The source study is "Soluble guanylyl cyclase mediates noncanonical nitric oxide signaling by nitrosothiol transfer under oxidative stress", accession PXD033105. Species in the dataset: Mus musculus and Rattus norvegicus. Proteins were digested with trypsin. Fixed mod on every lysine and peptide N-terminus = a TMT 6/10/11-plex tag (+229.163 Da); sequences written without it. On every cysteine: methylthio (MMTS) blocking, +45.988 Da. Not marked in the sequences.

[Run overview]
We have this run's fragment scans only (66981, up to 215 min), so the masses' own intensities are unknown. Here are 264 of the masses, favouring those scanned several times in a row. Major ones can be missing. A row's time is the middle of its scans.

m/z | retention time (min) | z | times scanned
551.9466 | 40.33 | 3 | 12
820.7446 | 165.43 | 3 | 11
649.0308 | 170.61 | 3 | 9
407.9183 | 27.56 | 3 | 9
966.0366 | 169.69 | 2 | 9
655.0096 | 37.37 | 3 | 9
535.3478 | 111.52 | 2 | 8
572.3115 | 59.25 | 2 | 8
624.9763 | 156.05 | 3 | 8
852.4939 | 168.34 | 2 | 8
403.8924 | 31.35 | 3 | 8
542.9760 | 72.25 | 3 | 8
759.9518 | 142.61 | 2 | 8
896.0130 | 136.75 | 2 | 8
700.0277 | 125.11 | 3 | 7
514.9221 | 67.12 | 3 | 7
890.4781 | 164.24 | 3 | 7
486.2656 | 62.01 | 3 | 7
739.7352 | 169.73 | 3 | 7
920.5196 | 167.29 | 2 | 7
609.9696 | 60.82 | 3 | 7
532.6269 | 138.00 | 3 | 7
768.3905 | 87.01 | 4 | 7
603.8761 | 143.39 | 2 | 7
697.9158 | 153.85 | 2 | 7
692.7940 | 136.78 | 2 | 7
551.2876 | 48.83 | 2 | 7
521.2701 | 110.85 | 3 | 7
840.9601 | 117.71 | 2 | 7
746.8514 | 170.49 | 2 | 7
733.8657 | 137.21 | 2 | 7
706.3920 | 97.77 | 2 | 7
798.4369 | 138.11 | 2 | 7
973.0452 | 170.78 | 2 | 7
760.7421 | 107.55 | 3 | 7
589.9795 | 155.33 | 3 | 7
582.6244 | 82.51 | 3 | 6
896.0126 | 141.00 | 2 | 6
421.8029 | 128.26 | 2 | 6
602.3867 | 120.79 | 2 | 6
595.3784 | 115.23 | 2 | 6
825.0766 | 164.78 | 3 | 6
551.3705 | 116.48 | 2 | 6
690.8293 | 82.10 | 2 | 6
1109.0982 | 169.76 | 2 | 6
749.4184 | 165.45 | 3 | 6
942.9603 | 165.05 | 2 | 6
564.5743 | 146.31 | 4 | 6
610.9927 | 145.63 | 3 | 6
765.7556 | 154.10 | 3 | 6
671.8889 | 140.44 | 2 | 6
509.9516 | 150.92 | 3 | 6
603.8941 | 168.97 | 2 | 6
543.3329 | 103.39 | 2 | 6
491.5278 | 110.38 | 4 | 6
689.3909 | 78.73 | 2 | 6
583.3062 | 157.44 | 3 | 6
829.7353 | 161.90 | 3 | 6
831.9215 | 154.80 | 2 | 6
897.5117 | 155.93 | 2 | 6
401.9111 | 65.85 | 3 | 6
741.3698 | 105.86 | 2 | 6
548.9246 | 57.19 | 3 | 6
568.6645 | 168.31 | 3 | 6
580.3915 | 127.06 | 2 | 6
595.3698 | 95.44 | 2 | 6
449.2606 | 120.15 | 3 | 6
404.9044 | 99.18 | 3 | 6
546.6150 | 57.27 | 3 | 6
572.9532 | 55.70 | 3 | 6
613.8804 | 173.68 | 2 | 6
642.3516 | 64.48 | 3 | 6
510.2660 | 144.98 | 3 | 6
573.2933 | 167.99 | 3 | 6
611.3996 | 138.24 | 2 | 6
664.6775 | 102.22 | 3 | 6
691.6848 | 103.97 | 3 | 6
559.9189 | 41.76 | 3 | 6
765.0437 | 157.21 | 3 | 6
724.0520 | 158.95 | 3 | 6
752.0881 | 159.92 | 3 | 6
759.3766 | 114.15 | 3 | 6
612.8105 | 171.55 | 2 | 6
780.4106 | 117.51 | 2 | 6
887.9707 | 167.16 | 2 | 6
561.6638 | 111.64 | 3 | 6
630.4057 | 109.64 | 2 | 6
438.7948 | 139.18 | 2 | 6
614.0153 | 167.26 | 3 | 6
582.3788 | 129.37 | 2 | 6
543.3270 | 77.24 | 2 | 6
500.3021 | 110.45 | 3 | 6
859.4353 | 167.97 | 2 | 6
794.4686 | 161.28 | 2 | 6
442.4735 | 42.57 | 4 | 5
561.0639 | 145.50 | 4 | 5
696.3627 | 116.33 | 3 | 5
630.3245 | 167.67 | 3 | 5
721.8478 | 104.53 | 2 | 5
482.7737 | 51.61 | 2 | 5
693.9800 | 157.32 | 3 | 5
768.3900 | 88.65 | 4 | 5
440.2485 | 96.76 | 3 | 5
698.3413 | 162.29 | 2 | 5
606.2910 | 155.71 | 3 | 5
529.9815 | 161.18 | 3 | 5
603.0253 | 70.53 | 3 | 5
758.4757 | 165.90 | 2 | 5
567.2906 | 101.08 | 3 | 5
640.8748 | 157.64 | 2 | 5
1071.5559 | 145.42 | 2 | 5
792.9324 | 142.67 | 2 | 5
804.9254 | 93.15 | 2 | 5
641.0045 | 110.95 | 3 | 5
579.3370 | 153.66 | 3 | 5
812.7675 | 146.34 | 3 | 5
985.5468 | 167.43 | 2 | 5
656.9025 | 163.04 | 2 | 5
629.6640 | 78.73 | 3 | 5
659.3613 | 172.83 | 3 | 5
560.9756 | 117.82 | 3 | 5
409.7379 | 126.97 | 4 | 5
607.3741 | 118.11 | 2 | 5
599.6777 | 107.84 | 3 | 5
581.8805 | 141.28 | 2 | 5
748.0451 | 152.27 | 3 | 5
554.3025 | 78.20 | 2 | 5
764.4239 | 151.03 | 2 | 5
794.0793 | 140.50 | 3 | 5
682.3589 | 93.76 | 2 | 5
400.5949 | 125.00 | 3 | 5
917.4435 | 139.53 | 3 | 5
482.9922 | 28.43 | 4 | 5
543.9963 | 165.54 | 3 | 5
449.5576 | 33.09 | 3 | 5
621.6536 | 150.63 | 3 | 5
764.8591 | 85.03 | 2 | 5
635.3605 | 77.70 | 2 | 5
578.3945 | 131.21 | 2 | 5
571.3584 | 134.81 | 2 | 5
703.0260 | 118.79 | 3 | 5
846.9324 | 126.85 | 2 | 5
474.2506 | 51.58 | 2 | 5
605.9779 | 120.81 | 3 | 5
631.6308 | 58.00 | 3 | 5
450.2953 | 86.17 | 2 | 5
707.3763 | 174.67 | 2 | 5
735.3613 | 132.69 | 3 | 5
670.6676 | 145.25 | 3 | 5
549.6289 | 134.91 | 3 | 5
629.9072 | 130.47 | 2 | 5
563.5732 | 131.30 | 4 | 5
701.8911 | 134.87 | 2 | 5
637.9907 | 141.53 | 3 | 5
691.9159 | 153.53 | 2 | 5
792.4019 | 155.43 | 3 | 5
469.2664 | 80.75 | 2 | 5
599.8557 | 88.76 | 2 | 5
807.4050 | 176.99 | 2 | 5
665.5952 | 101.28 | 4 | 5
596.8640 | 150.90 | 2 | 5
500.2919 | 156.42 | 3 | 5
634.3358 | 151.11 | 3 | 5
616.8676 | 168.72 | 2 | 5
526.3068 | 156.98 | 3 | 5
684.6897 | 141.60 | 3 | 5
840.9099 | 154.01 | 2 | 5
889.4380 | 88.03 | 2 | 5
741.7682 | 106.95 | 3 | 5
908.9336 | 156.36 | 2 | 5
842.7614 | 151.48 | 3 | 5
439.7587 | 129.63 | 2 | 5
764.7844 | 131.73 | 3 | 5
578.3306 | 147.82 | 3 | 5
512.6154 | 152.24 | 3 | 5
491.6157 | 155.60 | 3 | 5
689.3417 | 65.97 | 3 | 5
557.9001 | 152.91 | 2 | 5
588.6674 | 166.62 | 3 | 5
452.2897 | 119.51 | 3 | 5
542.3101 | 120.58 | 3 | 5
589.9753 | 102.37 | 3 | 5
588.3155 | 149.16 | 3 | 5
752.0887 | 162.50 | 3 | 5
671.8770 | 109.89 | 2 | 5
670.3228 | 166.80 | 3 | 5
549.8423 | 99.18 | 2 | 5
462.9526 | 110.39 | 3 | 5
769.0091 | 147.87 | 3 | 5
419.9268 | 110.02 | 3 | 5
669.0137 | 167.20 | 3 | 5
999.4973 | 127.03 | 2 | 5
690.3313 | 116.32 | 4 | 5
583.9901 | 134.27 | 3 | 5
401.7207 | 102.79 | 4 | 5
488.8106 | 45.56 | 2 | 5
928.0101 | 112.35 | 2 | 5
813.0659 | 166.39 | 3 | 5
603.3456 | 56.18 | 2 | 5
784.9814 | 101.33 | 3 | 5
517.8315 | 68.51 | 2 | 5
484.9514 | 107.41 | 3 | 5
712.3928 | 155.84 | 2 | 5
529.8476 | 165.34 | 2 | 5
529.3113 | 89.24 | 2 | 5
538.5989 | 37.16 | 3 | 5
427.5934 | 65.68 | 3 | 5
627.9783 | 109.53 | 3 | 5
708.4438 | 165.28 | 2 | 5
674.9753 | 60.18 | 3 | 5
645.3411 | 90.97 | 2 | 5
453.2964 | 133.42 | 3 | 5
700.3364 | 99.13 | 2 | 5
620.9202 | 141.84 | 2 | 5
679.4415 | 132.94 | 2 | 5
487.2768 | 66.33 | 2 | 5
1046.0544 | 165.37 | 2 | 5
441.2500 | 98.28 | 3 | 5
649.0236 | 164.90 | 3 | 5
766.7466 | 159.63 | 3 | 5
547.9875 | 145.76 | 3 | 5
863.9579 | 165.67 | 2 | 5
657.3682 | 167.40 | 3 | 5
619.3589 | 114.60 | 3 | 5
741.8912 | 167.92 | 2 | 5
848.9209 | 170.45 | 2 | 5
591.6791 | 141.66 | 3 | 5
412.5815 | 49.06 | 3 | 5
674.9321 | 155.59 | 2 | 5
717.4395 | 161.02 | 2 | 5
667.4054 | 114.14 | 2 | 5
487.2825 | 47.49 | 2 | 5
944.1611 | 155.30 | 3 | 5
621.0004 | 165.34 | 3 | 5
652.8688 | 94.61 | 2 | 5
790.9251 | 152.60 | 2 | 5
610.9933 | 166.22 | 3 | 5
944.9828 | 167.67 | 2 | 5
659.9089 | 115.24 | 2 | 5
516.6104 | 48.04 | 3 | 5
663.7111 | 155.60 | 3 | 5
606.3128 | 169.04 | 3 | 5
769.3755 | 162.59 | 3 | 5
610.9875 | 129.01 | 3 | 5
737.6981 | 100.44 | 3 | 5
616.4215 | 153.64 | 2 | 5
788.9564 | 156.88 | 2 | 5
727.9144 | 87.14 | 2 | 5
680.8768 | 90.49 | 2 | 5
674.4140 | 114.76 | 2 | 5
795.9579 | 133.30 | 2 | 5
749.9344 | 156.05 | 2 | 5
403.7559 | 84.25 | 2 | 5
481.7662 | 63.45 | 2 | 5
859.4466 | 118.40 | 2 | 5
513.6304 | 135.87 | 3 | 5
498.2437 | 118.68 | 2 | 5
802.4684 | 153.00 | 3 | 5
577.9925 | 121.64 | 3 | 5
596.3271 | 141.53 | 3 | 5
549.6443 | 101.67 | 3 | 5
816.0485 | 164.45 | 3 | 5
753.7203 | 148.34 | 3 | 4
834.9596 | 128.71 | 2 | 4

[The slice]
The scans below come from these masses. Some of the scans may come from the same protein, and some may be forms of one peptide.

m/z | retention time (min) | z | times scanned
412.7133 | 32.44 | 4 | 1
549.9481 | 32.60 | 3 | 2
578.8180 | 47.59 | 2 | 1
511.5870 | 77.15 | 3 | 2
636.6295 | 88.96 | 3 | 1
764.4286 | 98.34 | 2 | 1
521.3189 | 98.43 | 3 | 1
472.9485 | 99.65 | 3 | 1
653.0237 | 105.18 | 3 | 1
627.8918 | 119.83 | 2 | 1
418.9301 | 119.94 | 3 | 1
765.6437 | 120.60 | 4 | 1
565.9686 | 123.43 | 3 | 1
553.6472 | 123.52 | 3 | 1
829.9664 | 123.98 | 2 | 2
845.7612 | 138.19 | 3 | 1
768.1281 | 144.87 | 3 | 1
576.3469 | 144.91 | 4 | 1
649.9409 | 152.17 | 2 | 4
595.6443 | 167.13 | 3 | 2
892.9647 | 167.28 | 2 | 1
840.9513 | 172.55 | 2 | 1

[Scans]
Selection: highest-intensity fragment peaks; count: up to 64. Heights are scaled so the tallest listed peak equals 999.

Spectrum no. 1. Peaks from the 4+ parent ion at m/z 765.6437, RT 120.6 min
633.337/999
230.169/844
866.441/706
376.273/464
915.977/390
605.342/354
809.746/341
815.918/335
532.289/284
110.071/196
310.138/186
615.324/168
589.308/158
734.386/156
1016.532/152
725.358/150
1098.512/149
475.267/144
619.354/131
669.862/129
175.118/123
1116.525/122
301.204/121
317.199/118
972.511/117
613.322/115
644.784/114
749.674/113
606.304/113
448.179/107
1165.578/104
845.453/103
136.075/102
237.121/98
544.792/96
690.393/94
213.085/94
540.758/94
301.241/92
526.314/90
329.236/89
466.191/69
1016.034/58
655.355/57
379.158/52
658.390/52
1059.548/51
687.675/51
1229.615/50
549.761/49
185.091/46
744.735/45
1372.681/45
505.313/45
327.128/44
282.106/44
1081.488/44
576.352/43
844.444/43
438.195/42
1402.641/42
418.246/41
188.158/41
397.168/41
What each peak is:
376.273,y(1) +K
619.354,y(3) +QD
845.453,y(5) +PE
544.792,y(7)^2 +SR
613.322,y(8)^2 +H
669.862,y(9)^2 +L
734.386,y(10)^2 +E
815.918,y(11)^2 +Y
866.441,y(12)^2 +T
915.977,y(13)^2 +V
972.511,y(14)^2 +L
1016.034,y(15)^2 +S
1059.548,y(16)^2 +S
1165.578,y(18)^2 +PD
809.746,y(19)^3 +P
317.199,b(1) +S
418.246,b(2) +T
475.267,b(3) +G
532.289,b(4) +G
633.337,b(5) +T
1116.525,b(10)
1229.615,b(11) +L
615.324,b(5)-18
1098.512,b(10)-18
605.342,a(5)
185.091,int. PD-28
213.085,int. PD
310.138,int. PPD
397.168,int. PPDS
110.071,immonium H
136.075,immonium Y
230.169,tag ion
Peptide call: STGGTPPDSSLVTYELHSRPEQDK, probability 0.99
From: Dynactin subunit 2 (Dctn2, Q6AYH5, Rattus norvegicus)

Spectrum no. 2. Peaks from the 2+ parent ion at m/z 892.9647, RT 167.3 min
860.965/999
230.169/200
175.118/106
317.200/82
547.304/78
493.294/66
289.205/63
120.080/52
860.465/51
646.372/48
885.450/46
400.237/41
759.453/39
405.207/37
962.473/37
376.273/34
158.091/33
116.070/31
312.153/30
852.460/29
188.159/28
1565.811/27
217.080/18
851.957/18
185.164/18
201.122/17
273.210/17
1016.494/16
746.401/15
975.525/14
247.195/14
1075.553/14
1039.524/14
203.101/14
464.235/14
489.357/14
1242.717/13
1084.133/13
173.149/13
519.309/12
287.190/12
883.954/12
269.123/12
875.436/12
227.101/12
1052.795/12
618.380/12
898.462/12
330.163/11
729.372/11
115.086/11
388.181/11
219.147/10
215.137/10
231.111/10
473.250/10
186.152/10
What each peak is:
175.118,y(1) +R
405.207,y(3) +TE
746.401,y(6) +LVE
875.436,y(7) +E
962.473,y(8) +S
1075.553,y(9) +L
317.200,b(1) +S
464.235,b(2) +M(ox)
1039.524,b(7)
158.091,y(1)-17
388.181,y(3)-17
729.372,y(6)-17
400.237,b(2)-64
547.304,b(3)-64
646.372,b(4)-64
759.453,b(5)-64
975.525,b(7)-64
289.205,a(1)
860.965,parent-64^2
883.954,parent-18^2
120.080,immonium F
230.169,tag ion
Peptide call: SM(ox)FVLSELVETER, probability 0.99
From: Rho guanine nucleotide exchange factor 25 (Arhgef25, Q6P720, Rattus norvegicus)

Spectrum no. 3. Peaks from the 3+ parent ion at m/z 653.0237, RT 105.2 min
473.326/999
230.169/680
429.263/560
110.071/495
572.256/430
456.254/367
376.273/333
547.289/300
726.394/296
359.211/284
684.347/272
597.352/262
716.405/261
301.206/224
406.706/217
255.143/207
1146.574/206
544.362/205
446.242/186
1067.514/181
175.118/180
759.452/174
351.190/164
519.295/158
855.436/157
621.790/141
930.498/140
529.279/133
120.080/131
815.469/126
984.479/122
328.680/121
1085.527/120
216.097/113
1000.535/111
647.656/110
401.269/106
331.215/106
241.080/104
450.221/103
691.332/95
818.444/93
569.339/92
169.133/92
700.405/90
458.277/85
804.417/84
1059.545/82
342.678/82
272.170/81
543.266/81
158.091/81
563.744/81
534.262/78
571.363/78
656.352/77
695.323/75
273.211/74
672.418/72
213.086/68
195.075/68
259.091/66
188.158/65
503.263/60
What each peak is:
376.273,y(1) +K
473.326,y(2) +P
544.362,y(3) +A
672.418,y(4) +Q
759.452,y(5) +S
301.206,b(1) +A
429.263,b(2) +Q
597.352,b(4) +PA
726.394,b(5) +E
855.436,b(6) +E
984.479,b(7) +E
1085.527,b(8) +T
1067.514,b(8)-18
273.211,a(1)
401.269,a(2)
230.169,tag ion
Peptide call: AQPAEEETLSQAPK, probability 0.99
From: Rho guanine nucleotide exchange factor 25 (Arhgef25, Q6P720, Rattus norvegicus)

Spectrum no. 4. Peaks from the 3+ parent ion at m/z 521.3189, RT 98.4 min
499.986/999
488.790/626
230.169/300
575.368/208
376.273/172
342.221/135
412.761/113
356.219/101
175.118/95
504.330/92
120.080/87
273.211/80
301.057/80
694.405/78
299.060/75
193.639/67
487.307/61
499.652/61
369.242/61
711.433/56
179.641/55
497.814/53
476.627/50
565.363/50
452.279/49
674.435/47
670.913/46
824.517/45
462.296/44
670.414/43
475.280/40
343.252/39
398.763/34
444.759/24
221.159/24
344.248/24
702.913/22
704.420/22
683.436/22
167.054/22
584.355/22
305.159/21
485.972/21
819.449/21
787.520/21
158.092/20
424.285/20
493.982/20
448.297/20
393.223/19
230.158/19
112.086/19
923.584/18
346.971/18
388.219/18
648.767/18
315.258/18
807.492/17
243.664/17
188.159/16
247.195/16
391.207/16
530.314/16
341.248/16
What each peak is:
376.273,y(1) +K
504.330,y(2) +Q
575.368,y(3) +A
674.435,y(4) +V
787.520,y(5) +L
193.639,b(1)^2 +R
388.219,b(4)^2 +M(ox)LE
444.759,b(5)^2 +L
487.307,y(2)-17
711.433,b(4)-64
824.517,b(5)-64
923.584,b(6)-64
499.986,parent-64^3
112.086,immonium R-17
230.169,tag ion
Peptide call: RM(ox)LELVAQK, probability 0.90
From: UBX domain-containing protein 1 (Ubxn1, Q499N6, Rattus norvegicus)

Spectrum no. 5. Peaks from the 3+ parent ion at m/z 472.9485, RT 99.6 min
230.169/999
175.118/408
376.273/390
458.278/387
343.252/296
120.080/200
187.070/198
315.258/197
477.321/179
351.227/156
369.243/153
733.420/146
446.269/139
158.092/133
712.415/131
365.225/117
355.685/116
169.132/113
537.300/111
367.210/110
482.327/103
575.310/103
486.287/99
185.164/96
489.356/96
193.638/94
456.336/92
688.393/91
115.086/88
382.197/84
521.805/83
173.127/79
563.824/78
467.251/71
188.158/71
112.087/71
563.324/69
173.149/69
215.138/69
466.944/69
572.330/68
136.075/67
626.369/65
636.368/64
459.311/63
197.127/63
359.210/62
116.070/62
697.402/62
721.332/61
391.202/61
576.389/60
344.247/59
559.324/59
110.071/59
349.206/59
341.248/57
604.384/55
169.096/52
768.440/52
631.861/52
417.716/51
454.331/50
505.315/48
What each peak is:
175.118,y(1) +R
446.269,y(4) +ATV
575.310,y(5) +E
688.393,y(6) +L
193.638,b(1)^2 +R
365.225,b(4)^2 +LTE
486.287,b(6)^2 +LE
521.805,b(7)^2 +A
572.330,b(8)^2 +T
158.092,y(1)-17
482.327,b(2)-17
712.415,b(4)-17
563.324,b(8)-18^2
466.944,parent-18^3
112.087,immonium R-17
230.169,tag ion
563.824,b(8)-18^2 13C
Peptide call: RLTELEATVR, probability 0.99
From: Dynactin subunit 2 (Dctn2, Q6AYH5, Rattus norvegicus)

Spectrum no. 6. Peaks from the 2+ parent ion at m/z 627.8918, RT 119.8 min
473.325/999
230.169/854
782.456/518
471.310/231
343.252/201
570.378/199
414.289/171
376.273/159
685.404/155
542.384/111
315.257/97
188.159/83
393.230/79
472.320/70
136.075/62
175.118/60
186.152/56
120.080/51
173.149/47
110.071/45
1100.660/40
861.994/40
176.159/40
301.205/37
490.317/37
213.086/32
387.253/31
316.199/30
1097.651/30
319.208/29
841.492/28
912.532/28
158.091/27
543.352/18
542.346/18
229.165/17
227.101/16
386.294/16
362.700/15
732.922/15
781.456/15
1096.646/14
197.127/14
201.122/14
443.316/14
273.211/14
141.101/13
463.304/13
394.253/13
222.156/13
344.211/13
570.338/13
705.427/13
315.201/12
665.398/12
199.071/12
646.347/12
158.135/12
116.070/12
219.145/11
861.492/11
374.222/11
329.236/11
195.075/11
What each peak is:
376.273,y(1) +K
473.325,y(2) +P
685.404,y(4) +PD
841.492,y(6) +GV
912.532,y(7) +A
343.252,b(1) +L
414.289,b(2) +A
471.310,b(3) +G
570.378,b(4) +V
782.456,b(6) +PD
570.338,y(3)-18
861.492,b(7)-18
315.257,a(1)
386.294,a(2)
443.316,a(3)
542.384,a(4)
197.127,int. VP
213.086,int. PD
230.169,tag ion
Peptide call: LAGVPDPK, probability 0.99
From: Glycerol-3-phosphate phosphatase (Pgp, D3ZDK7, Rattus norvegicus)

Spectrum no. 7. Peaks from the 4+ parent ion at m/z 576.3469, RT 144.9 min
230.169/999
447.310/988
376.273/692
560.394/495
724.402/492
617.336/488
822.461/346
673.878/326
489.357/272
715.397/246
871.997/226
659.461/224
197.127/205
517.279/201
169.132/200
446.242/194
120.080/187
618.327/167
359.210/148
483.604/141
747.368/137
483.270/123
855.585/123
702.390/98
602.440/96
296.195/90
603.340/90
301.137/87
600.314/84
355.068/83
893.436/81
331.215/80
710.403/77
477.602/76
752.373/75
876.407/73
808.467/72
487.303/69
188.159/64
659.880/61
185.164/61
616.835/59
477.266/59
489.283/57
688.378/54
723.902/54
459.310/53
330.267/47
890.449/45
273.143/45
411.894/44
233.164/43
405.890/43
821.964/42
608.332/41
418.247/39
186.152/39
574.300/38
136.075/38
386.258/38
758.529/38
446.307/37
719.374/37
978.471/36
What each peak is:
376.273,y(1) +K
447.310,y(2) +A
560.394,y(3) +L
659.461,y(4) +V
758.529,y(5) +V
855.585,y(6) +P
359.210,b(1) +E
446.242,b(2) +S
517.279,b(3) +A
618.327,b(4) +T
747.368,b(5) +E
876.407,b(6) +E
617.336,b(7)^2 +K
673.878,b(8)^2 +L
724.402,b(9)^2 +T
822.461,b(11)^2 +PV
871.997,b(12)^2 +V
600.314,b(4)-18
608.332,b(7)-18^2
715.397,b(9)-18^2
331.215,a(1)
418.247,a(2)
489.283,a(3)
719.374,a(5)
169.132,int. PV-28
197.127,int. PV
296.195,int. PVV
459.310,int. EK-28
487.303,int. EK
230.169,tag ion
Peptide call: ESATEEKLTPVVLAK, probability 0.99
From: Dynactin subunit 2 (Dctn2, Q6AYH5, Rattus norvegicus)

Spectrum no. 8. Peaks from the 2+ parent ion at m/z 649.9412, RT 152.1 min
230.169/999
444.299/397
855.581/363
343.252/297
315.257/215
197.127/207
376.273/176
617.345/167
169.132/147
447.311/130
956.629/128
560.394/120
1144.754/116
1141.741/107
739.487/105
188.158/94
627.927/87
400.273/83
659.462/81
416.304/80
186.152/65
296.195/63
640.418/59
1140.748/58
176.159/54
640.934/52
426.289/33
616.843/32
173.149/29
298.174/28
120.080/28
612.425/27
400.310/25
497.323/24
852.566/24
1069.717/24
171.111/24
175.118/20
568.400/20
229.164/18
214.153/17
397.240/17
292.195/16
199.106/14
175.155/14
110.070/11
Against scan 7, this peptide measures about 1003.49 Da lighter. Recurring here: scan 7's y(1), y(2), y(3), y(4) and y(6).
What each peak is:
376.273,y(1) +K
447.311,y(2) +A
560.394,y(3) +L
659.462,y(4) +V
855.581,y(6) +PV
956.629,y(7) +T
343.252,b(1) +L
444.299,b(2) +T
640.418,b(4) +PV
739.487,b(5) +V
852.566,b(6) +L
426.289,b(2)-18
315.257,a(1)
416.304,a(2)
612.425,a(4)
640.934,parent-18^2
169.132,int. PV-28
171.111,int. TP-28
197.127,int. PV
199.106,int. TP
296.195,int. PVV
298.174,int. TPV
397.240,int. TPVV
230.169,tag ion
Peptide call: LTPVVLAK, probability 0.99
From: Dynactin subunit 2 (Dctn2, Q6AYH5, Rattus norvegicus)

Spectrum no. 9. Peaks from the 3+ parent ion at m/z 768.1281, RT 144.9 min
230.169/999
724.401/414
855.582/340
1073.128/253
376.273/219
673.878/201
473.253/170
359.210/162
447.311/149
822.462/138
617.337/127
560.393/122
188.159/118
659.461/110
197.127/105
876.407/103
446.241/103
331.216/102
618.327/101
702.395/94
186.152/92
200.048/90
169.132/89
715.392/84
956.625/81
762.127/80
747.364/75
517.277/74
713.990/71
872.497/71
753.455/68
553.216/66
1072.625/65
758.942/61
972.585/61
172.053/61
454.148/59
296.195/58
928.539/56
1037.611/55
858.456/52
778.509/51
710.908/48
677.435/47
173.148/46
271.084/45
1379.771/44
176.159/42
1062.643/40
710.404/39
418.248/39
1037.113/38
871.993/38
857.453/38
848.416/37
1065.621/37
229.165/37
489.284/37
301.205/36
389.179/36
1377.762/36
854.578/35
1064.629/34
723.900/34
The same neutral mass as scan 7, in a different charge state and at about the same time. Shared peaks include scan 7's b(9)^2, b(11)^2, b(12)^2, y(1), y(2), y(3), y(4) and y(6).
What each peak is:
376.273,y(1) +K
447.311,y(2) +A
560.393,y(3) +L
659.461,y(4) +V
855.582,y(6) +PV
956.625,y(7) +T
713.990,y(9)^2 +KL
778.509,y(10)^2 +E
972.585,y(14)^2
359.210,b(1) +E
446.241,b(2) +S
517.277,b(3) +A
618.327,b(4) +T
747.364,b(5) +E
876.407,b(6) +E
617.337,b(7)^2 +K
673.878,b(8)^2 +L
724.401,b(9)^2 +T
822.462,b(11)^2 +PV
871.993,b(12)^2 +V
928.539,b(13)^2 +L
715.392,b(9)-18^2
331.216,a(1)
418.248,a(2)
489.284,a(3)
848.416,a(6)
762.127,parent-18^3
169.132,int. PV-28
197.127,int. PV
296.195,int. PVV
230.169,tag ion
872.497,b(12)^2 13C
Peptide call: ESATEEKLTPVVLAK, probability 0.99
From: Dynactin subunit 2 (Dctn2, Q6AYH5, Rattus norvegicus)

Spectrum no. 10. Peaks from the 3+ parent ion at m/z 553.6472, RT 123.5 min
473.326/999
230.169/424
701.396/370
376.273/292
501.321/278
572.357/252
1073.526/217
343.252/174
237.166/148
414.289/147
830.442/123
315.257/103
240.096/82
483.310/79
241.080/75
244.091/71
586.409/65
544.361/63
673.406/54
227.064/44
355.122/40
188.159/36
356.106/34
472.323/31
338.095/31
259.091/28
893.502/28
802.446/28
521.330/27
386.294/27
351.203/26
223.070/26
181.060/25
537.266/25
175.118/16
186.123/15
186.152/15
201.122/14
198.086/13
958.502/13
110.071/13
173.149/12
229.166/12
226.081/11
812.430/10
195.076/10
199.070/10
What each peak is:
376.273,y(1) +K
473.326,y(2) +P
237.166,y(2)^2
586.409,y(3) +L
343.252,b(1) +L
414.289,b(2) +A
501.321,b(3) +S
572.357,b(4) +A
701.396,b(5) +E
830.442,b(6) +E
958.502,b(7) +Q
1073.526,b(8) +D
483.310,b(3)-18
812.430,b(6)-18
315.257,a(1)
386.294,a(2)
544.361,a(4)
673.406,a(5)
802.446,a(6)
241.080,int. EE-18
244.091,int. QD
259.091,int. EE
230.169,tag ion
Peptide call: LASAEEQDLPK, probability 0.99
From: Phosphoacetylglucosamine mutase (Pgm3, A6I1U8, Rattus norvegicus)

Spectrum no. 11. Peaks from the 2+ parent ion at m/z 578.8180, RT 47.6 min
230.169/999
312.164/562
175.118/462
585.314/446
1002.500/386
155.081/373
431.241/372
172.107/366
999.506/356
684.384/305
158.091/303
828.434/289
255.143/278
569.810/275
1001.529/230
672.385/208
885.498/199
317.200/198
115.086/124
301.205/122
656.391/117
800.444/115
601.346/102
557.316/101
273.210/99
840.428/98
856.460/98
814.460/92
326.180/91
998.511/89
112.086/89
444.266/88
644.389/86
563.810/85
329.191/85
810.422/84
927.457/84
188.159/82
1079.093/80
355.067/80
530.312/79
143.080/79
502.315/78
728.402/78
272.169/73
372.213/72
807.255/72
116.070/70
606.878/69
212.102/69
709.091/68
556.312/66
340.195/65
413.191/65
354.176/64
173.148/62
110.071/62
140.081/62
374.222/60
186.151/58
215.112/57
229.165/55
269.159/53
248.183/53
What each peak is:
175.118,y(1) +R
329.191,y(3) +PG
840.428,y(10)
317.200,b(1) +S
374.222,b(2) +G
431.241,b(3) +G
585.314,b(5) +PG
684.384,b(6) +V
828.434,b(8) +GS
158.091,y(1)-17
215.112,y(2)-17
312.164,y(3)-17
810.422,b(8)-18
656.391,a(6)
800.444,a(8)
569.810,parent-18^2
212.102,int. GGP
112.086,immonium R-17
230.169,tag ion
Peptide call: SGGPGVGSPGR, probability 0.90
From: Rho guanine nucleotide exchange factor 25 (Arhgef25, Q6P720, Rattus norvegicus)

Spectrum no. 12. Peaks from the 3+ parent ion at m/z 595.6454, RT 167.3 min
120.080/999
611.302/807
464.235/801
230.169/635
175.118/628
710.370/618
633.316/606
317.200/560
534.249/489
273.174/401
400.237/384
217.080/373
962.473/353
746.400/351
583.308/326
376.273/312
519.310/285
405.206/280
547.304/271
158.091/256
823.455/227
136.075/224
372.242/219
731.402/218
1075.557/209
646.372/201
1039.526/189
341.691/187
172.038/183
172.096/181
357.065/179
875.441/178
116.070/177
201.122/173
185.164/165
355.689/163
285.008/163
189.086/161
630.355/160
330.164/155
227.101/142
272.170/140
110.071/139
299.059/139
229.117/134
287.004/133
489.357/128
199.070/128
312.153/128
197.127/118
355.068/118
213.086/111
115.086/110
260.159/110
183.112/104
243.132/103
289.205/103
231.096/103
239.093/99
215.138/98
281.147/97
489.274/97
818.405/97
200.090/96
Same neutral mass as scan 2, at another charge and at about the same time. Shared peaks include that scan's b(2), b(7), y(1), y(3), y(6), y(7), y(8) and y(9).
What each peak is:
175.118,y(1) +R
405.206,y(3) +TE
534.249,y(4) +E
633.316,y(5) +V
746.400,y(6) +L
875.441,y(7) +E
962.473,y(8) +S
1075.557,y(9) +L
317.200,b(1) +S
464.235,b(2) +M(ox)
611.302,b(3) +F
710.370,b(4) +V
823.455,b(5) +L
1039.526,b(7) +SE
158.091,y(1)-17
400.237,b(2)-64
547.304,b(3)-64
646.372,b(4)-64
289.205,a(1)
583.308,a(3)
183.112,int. LS-18
189.086,int. SE-28
199.070,int. SE-18
201.122,int. LS
213.086,int. ET-18
215.138,int. EL-28
217.080,int. SE
229.117,int. VE
231.096,int. ET
243.132,int. EL
312.153,int. LSE-18
330.164,int. LSE
120.080,immonium F
230.169,tag ion
Peptide call: SM(ox)FVLSELVETER, probability 0.99
From: Rho guanine nucleotide exchange factor 25 (Arhgef25, Q6P720, Rattus norvegicus)

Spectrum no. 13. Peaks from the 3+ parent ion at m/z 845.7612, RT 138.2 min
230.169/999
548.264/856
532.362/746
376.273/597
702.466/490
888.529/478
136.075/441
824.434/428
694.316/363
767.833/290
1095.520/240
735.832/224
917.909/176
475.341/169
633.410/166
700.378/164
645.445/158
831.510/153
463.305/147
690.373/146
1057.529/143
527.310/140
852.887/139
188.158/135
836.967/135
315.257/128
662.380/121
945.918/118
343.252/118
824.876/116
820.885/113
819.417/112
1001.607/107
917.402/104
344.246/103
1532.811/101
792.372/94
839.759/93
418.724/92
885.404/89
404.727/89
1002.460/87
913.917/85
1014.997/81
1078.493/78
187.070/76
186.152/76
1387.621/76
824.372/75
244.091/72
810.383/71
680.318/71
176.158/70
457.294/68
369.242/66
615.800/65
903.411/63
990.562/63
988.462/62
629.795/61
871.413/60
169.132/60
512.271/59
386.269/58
What each peak is:
376.273,y(1) +K
475.341,y(2) +V
532.362,y(3) +G
645.445,y(4) +L
702.466,y(5) +G
831.510,y(6) +E
888.529,y(7) +G
1001.607,y(8) +L
386.269,b(1) +R
418.724,b(5)^2
1095.520,b(8) +SGD
548.264,b(8)^2
629.795,b(9)^2 +Y
1387.621,b(10) +E
694.316,b(10)^2
767.833,b(11)^2 +M(ox)
824.372,b(12)^2 +L
852.887,b(13)^2 +G
917.402,b(14)^2 +E
945.918,b(15)^2 +G
1002.460,b(16)^2 +L
527.310,b(3)-17
690.373,b(4)-17
819.417,b(5)-17
1078.493,b(8)-17
839.759,parent-18^3
187.070,int. GE
244.091,int. GEG
136.075,immonium Y
230.169,tag ion
824.876,b(12)^2 13C
917.909,b(14)^2 13C
Peptide call: RTGYESGDYEM(ox)LGEGLGVK, probability 0.99
From: Dynactin subunit 2 (Dctn2, Q6AYH5, Rattus norvegicus)

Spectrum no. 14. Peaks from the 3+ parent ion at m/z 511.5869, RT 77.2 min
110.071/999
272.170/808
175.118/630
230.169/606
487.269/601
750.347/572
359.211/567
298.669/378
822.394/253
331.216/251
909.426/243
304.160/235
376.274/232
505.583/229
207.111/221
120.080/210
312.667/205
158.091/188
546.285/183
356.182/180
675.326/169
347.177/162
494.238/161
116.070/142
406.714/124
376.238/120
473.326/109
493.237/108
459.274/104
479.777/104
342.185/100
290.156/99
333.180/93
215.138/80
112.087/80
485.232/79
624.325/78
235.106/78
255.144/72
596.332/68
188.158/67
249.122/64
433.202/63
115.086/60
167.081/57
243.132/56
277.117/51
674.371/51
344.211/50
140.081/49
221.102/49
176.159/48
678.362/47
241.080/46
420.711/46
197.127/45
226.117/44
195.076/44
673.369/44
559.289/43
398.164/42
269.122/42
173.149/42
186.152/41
What each peak is:
175.118,y(1) +R
304.160,y(2) +E
433.202,y(3) +E
546.285,y(4) +L
675.326,y(5) +E
822.394,y(6) +F
909.426,y(7) +S
359.211,b(1) +E
487.269,b(2) +Q
624.325,b(3) +H
312.667,b(3)^2
356.182,b(4)^2 +S
494.238,b(6)^2 +FE
158.091,y(1)-17
347.177,b(4)-18^2
420.711,b(5)-18^2
485.232,b(6)-18^2
331.216,a(1)
459.274,a(2)
596.332,a(3)
505.583,parent-18^3
207.111,int. SF-28
215.138,int. EL-28
235.106,int. SF
243.132,int. EL
249.122,int. FE-28
277.117,int. FE
110.071,immonium H
112.087,immonium R-17
120.080,immonium F
230.169,tag ion
Peptide call: EQHSFELEER, probability 0.99
From: Atlastin-3 (Atl3, Q0ZHH6, Rattus norvegicus)

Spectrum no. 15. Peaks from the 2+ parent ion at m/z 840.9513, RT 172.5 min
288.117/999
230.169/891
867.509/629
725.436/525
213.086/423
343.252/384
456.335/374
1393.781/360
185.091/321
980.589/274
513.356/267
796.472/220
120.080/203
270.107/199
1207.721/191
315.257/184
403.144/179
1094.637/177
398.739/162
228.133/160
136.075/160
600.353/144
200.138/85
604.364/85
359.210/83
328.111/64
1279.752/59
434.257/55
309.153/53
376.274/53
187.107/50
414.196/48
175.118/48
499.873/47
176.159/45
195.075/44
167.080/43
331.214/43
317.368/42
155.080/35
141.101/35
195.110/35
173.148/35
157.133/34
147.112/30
What each peak is:
288.117,y(3) +PDG
403.144,y(4) +D
343.252,b(1) +L
456.335,b(2) +L
513.356,b(3) +G
725.436,b(5) +PD
796.472,b(6) +A
867.509,b(7) +A
980.589,b(8) +I
1094.637,b(9) +N
1207.721,b(10) +L
1393.781,b(12) +AD
270.107,y(3)-18
315.257,a(1)
155.080,int. GP
185.091,int. PD-28
200.138,int. IN-28
213.086,int. PD
228.133,int. IN
328.111,int. DPD
414.196,int. NLAD
230.169,tag ion
Peptide call: LLGPDAAINLADPDG, probability 0.99
From: Dynactin subunit 2 (Dctn2, Q6AYH5, Rattus norvegicus)

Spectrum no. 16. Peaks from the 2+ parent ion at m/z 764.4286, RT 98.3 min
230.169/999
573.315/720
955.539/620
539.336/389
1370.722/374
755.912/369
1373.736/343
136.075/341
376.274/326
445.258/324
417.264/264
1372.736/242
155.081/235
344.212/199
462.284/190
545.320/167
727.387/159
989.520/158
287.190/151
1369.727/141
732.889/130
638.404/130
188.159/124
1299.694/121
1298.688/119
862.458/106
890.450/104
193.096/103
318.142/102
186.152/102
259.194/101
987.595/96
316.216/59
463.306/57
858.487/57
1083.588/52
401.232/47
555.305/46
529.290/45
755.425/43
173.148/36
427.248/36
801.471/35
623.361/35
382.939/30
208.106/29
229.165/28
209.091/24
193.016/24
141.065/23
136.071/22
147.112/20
What each peak is:
376.274,y(1) +K
539.336,y(2) +Y
638.404,y(3) +V
801.471,y(4) +Y
858.487,y(5) +G
955.539,y(6) +P
1083.588,y(7) +Q
287.190,b(1) +G
344.212,b(2) +G
445.258,b(3) +T
573.315,b(4) +Q
727.387,b(6) +PG
890.450,b(7) +Y
989.520,b(8) +V
427.248,b(3)-18
555.305,b(4)-18
259.194,a(1)
316.216,a(2)
417.264,a(3)
545.320,a(4)
862.458,a(7)
755.425,parent-18^2
755.912,parent-17^2
155.081,int. PG
318.142,int. PGY
136.075,immonium Y
230.169,tag ion
Peptide call: GGTQPGYVYK, probability 0.99
From: Rho guanine nucleotide exchange factor 25 (Arhgef25, Q6P720, Rattus norvegicus)

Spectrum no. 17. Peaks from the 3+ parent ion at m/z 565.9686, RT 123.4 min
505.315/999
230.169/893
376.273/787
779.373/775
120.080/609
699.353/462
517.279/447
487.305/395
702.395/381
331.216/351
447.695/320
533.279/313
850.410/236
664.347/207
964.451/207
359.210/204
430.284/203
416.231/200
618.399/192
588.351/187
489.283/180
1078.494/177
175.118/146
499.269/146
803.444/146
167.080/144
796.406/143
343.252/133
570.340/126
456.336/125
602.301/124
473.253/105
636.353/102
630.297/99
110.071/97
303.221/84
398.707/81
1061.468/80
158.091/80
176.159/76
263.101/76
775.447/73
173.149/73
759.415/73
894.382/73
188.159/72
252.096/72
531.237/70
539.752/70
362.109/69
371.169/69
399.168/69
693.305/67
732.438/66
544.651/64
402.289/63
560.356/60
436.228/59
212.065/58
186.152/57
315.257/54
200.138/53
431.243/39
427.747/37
What each peak is:
376.273,y(1) +K
505.315,y(2) +E
618.399,y(3) +L
732.438,y(4) +N
359.210,b(1) +E
416.231,b(2) +G
517.279,b(3) +T
664.347,b(4) +F
779.373,b(5) +D
850.410,b(6) +A
964.451,b(7) +N
1078.494,b(8) +N
487.305,y(2)-18
499.269,b(3)-18
1061.468,b(8)-17
331.216,a(1)
489.283,a(3)
636.353,a(4)
263.101,int. FD
120.080,immonium F
230.169,tag ion
Peptide call: EGTFDANNLEK, probability 0.99
From: Large ribosomal subunit protein mL41 (Mrpl41, Q5BJX1, Rattus norvegicus)

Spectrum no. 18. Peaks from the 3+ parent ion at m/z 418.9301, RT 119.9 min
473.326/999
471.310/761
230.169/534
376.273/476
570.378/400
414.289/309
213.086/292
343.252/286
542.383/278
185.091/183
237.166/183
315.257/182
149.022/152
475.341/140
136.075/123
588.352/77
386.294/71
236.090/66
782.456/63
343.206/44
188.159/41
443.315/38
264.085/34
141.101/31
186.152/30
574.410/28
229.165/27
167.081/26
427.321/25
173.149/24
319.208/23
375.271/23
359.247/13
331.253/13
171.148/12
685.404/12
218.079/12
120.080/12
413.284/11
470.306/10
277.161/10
Same neutral mass as scan 6, in a different charge state and at about the same time. Recurring here: scan 6's b(1), b(2), b(3), b(4), b(6), y(1), y(2) and y(4).
What each peak is:
376.273,y(1) +K
473.326,y(2) +P
237.166,y(2)^2
588.352,y(3) +D
685.404,y(4) +P
343.206,y(4)^2
343.252,b(1) +L
414.289,b(2) +A
471.310,b(3) +G
570.378,b(4) +V
782.456,b(6) +PD
359.247,y(1)-17
315.257,a(1)
386.294,a(2)
443.315,a(3)
542.383,a(4)
185.091,int. PD-28
213.086,int. PD
230.169,tag ion
Peptide call: LAGVPDPK, probability 0.99
From: Glycerol-3-phosphate phosphatase (Pgp, D3ZDK7, Rattus norvegicus)

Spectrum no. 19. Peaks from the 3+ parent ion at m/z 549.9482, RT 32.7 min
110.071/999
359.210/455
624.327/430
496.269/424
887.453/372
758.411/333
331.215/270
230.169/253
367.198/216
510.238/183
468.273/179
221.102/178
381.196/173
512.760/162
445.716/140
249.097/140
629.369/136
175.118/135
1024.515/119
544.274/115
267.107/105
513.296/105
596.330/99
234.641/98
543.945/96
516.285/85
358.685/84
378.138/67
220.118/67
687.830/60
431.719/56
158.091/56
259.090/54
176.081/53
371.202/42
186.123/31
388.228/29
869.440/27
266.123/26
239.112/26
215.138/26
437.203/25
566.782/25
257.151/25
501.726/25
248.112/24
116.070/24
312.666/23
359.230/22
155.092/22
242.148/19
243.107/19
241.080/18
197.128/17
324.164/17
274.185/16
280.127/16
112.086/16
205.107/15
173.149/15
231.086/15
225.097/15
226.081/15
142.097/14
What each peak is:
175.118,y(1) +R
274.185,y(2) +V
388.228,y(3) +N
516.285,y(4) +Q
629.369,y(5) +I
758.411,y(6) +E
887.453,y(7) +E
1024.515,y(8) +H
512.760,y(8)^2
359.210,b(1) +E
496.269,b(2) +H
624.327,b(3) +Q
312.666,b(3)^2
381.196,b(4)^2 +H
445.716,b(5)^2 +E
510.238,b(6)^2 +E
566.782,b(7)^2 +I
687.830,b(9)^2 +QN
158.091,y(1)-17
371.202,y(3)-17
869.440,y(7)-18
437.203,b(5)-17^2
501.726,b(6)-17^2
331.215,a(1)
468.273,a(2)
596.330,a(3)
543.945,parent-18^3
544.274,parent-17^3
239.112,int. HE-28
241.080,int. EE-18
242.148,int. IQ
243.107,int. QN
249.097,int. HE-18
259.090,int. EE
266.123,int. HQ
267.107,int. HE
110.071,immonium H
112.086,immonium R-17
230.169,tag ion
Peptide call: EHQHEEIQNVR, probability 0.99
From: Atlastin-3 (Atl3, Q0ZHH6, Rattus norvegicus)

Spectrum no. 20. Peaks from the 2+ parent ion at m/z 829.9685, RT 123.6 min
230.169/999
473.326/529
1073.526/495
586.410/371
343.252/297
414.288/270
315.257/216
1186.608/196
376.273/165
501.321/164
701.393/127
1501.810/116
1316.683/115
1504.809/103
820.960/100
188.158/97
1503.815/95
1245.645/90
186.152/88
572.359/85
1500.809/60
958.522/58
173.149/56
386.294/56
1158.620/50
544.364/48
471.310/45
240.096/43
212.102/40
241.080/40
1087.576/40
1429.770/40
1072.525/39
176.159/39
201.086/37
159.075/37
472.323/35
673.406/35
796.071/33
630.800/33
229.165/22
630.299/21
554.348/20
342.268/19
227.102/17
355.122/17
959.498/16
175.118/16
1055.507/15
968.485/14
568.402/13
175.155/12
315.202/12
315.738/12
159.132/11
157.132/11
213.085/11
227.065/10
The same neutral mass as scan 10, at another charge and at about the same time. Recurring here: scan 10's b(2), b(3), b(4), b(5), b(8), y(1), y(2) and y(3).
What each peak is:
376.273,y(1) +K
473.326,y(2) +P
586.410,y(3) +L
1087.576,y(7)
1158.620,y(8) +A
1245.645,y(9) +S
1316.683,y(10) +A
343.252,b(1) +L
414.288,b(2) +A
501.321,b(3) +S
572.359,b(4) +A
701.393,b(5) +E
1073.526,b(8) +EQD
1186.608,b(9) +L
568.402,y(3)-18
554.348,b(4)-18
1055.507,b(8)-18
315.257,a(1)
386.294,a(2)
544.364,a(4)
673.406,a(5)
820.960,parent-18^2
159.075,int. AS
201.086,int. AE
230.169,tag ion
Peptide call: LASAEEQDLPK, probability 0.99
From: Phosphoacetylglucosamine mutase (Pgm3, A6I1U8, Rattus norvegicus)

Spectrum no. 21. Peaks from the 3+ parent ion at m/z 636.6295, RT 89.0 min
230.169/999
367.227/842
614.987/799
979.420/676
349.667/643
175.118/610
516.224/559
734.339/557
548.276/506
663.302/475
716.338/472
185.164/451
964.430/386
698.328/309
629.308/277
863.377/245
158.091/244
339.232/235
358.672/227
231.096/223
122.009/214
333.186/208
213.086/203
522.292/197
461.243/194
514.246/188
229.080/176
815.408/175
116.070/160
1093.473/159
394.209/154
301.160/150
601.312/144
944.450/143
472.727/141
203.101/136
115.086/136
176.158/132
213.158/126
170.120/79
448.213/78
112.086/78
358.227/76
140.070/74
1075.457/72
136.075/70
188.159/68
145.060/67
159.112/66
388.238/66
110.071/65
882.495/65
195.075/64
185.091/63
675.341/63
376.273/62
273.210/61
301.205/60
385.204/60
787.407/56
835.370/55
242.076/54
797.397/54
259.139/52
What each peak is:
175.118,y(1) +R
461.243,y(4) +GQT
548.276,y(5) +S
663.302,y(6) +D
734.339,y(7) +A
863.377,y(8) +E
964.430,y(9) +T
1093.473,y(10) +E
367.227,b(1) +H
516.224,b(2) +C
629.308,b(3) +L
716.338,b(4) +S
358.672,b(4)^2
815.408,b(5) +V
944.450,b(6) +E
472.727,b(6)^2
158.091,y(1)-17
259.139,y(2)-17
1075.457,y(10)-18
698.328,b(4)-18
349.667,b(4)-18^2
797.397,b(5)-18
514.246,b(7)-18^2
339.232,a(1)
601.312,a(3)
787.407,a(5)
145.060,int. SG
203.101,int. ET-28
213.086,int. ET-18
231.096,int. ET
110.071,immonium H
112.086,immonium R-17
230.169,tag ion
Peptide call: HCLSVETEADSGQTR, probability 0.99
From: Rho guanine nucleotide exchange factor 25 (Arhgef25, Q6P720, Rattus norvegicus)

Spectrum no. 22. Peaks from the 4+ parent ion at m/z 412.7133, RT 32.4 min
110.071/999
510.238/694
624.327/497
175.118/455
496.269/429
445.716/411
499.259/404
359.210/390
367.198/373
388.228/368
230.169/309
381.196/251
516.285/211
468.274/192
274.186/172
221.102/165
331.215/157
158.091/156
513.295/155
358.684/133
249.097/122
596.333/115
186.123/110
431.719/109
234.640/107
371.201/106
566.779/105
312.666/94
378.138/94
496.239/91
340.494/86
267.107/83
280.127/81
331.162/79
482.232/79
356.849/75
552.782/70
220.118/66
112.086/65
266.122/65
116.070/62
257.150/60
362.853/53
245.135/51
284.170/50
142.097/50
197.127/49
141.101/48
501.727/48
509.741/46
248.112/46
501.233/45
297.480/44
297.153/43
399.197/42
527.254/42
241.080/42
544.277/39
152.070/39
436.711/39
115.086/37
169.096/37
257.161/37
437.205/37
Same neutral mass as scan 19, in a different charge state and at about the same time. Recurring here: that scan's b(4)^2, b(5)^2, b(6)^2, b(7)^2, y(1), y(2), y(3) and y(4).
What each peak is:
175.118,y(1) +R
274.186,y(2) +V
388.228,y(3) +N
516.285,y(4) +Q
359.210,b(1) +E
496.269,b(2) +H
624.327,b(3) +Q
312.666,b(3)^2
381.196,b(4)^2 +H
445.716,b(5)^2 +E
297.480,b(5)^3
510.238,b(6)^2 +E
340.494,b(6)^3
566.779,b(7)^2 +I
158.091,y(1)-17
257.161,y(2)-17
371.201,y(3)-17
499.259,y(4)-17
436.711,b(5)-18^2
437.205,b(5)-17^2
501.233,b(6)-18^2
501.727,b(6)-17^2
331.215,a(1)
468.274,a(2)
596.333,a(3)
249.097,int. HE-18
266.122,int. HQ
267.107,int. HE
110.071,immonium H
112.086,immonium R-17
230.169,tag ion
Peptide call: EHQHEEIQNVR, probability 0.99
From: Atlastin-3 (Atl3, Q0ZHH6, Rattus norvegicus)

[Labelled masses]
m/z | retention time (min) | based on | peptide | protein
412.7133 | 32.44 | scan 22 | EHQHEEIQNVR | Atl3
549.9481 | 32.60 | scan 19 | EHQHEEIQNVR | Atl3
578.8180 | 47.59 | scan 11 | SGGPGVGSPGR | Arhgef25
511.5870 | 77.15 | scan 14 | EQHSFELEER | Atl3
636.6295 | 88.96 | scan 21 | HCLSVETEADSGQTR | Arhgef25
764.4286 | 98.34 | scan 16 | GGTQPGYVYK | Arhgef25
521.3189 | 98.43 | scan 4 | RM(ox)LELVAQK | Ubxn1
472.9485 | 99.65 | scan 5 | RLTELEATVR | Dctn2
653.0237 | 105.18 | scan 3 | AQPAEEETLSQAPK | Arhgef25
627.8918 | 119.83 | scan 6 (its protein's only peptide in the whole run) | LAGVPDPK | Pgp (rests on one peptide)
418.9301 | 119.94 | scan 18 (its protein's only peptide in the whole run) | LAGVPDPK | Pgp (rests on one peptide)
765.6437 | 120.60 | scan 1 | STGGTPPDSSLVTYELHSRPEQDK | Dctn2
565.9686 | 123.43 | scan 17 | EGTFDANNLEK | Mrpl41
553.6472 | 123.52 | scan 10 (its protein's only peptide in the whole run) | LASAEEQDLPK | Pgm3 (rests on one peptide)
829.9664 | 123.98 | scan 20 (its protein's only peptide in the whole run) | LASAEEQDLPK | Pgm3 (rests on one peptide)
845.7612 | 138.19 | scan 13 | RTGYESGDYEM(ox)LGEGLGVK | Dctn2
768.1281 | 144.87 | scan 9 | ESATEEKLTPVVLAK | Dctn2
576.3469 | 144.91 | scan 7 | ESATEEKLTPVVLAK | Dctn2
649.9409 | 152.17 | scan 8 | LTPVVLAK | Dctn2
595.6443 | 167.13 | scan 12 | SM(ox)FVLSELVETER | Arhgef25
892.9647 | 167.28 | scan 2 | SM(ox)FVLSELVETER | Arhgef25
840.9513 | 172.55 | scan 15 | LLGPDAAINLADPDG | Dctn2

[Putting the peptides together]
- Scans 1, 5, 7, 8, 9, 13 and 15: 6 peptides of Dynactin subunit 2 (Dctn2, Q6AYH5, Rattus norvegicus). These scans cover residues 78-96, 126-140, 157-171, 195-218 and 231-240 of its 402 residues.
- Scans 2, 3, 11, 12, 16 and 21: 5 peptides of Rho guanine nucleotide exchange factor 25 (Arhgef25, Q6P720, Rattus norvegicus). These scans cover residues 126-140, 174-187, 200-212, 439-448 and 499-509 of its 579 residues.
- Scans 14, 19 and 22: 2 peptides of Atlastin-3 (Atl3, Q0ZHH6, Rattus norvegicus). These scans cover residues 35-44 and 240-250 of its 541 residues.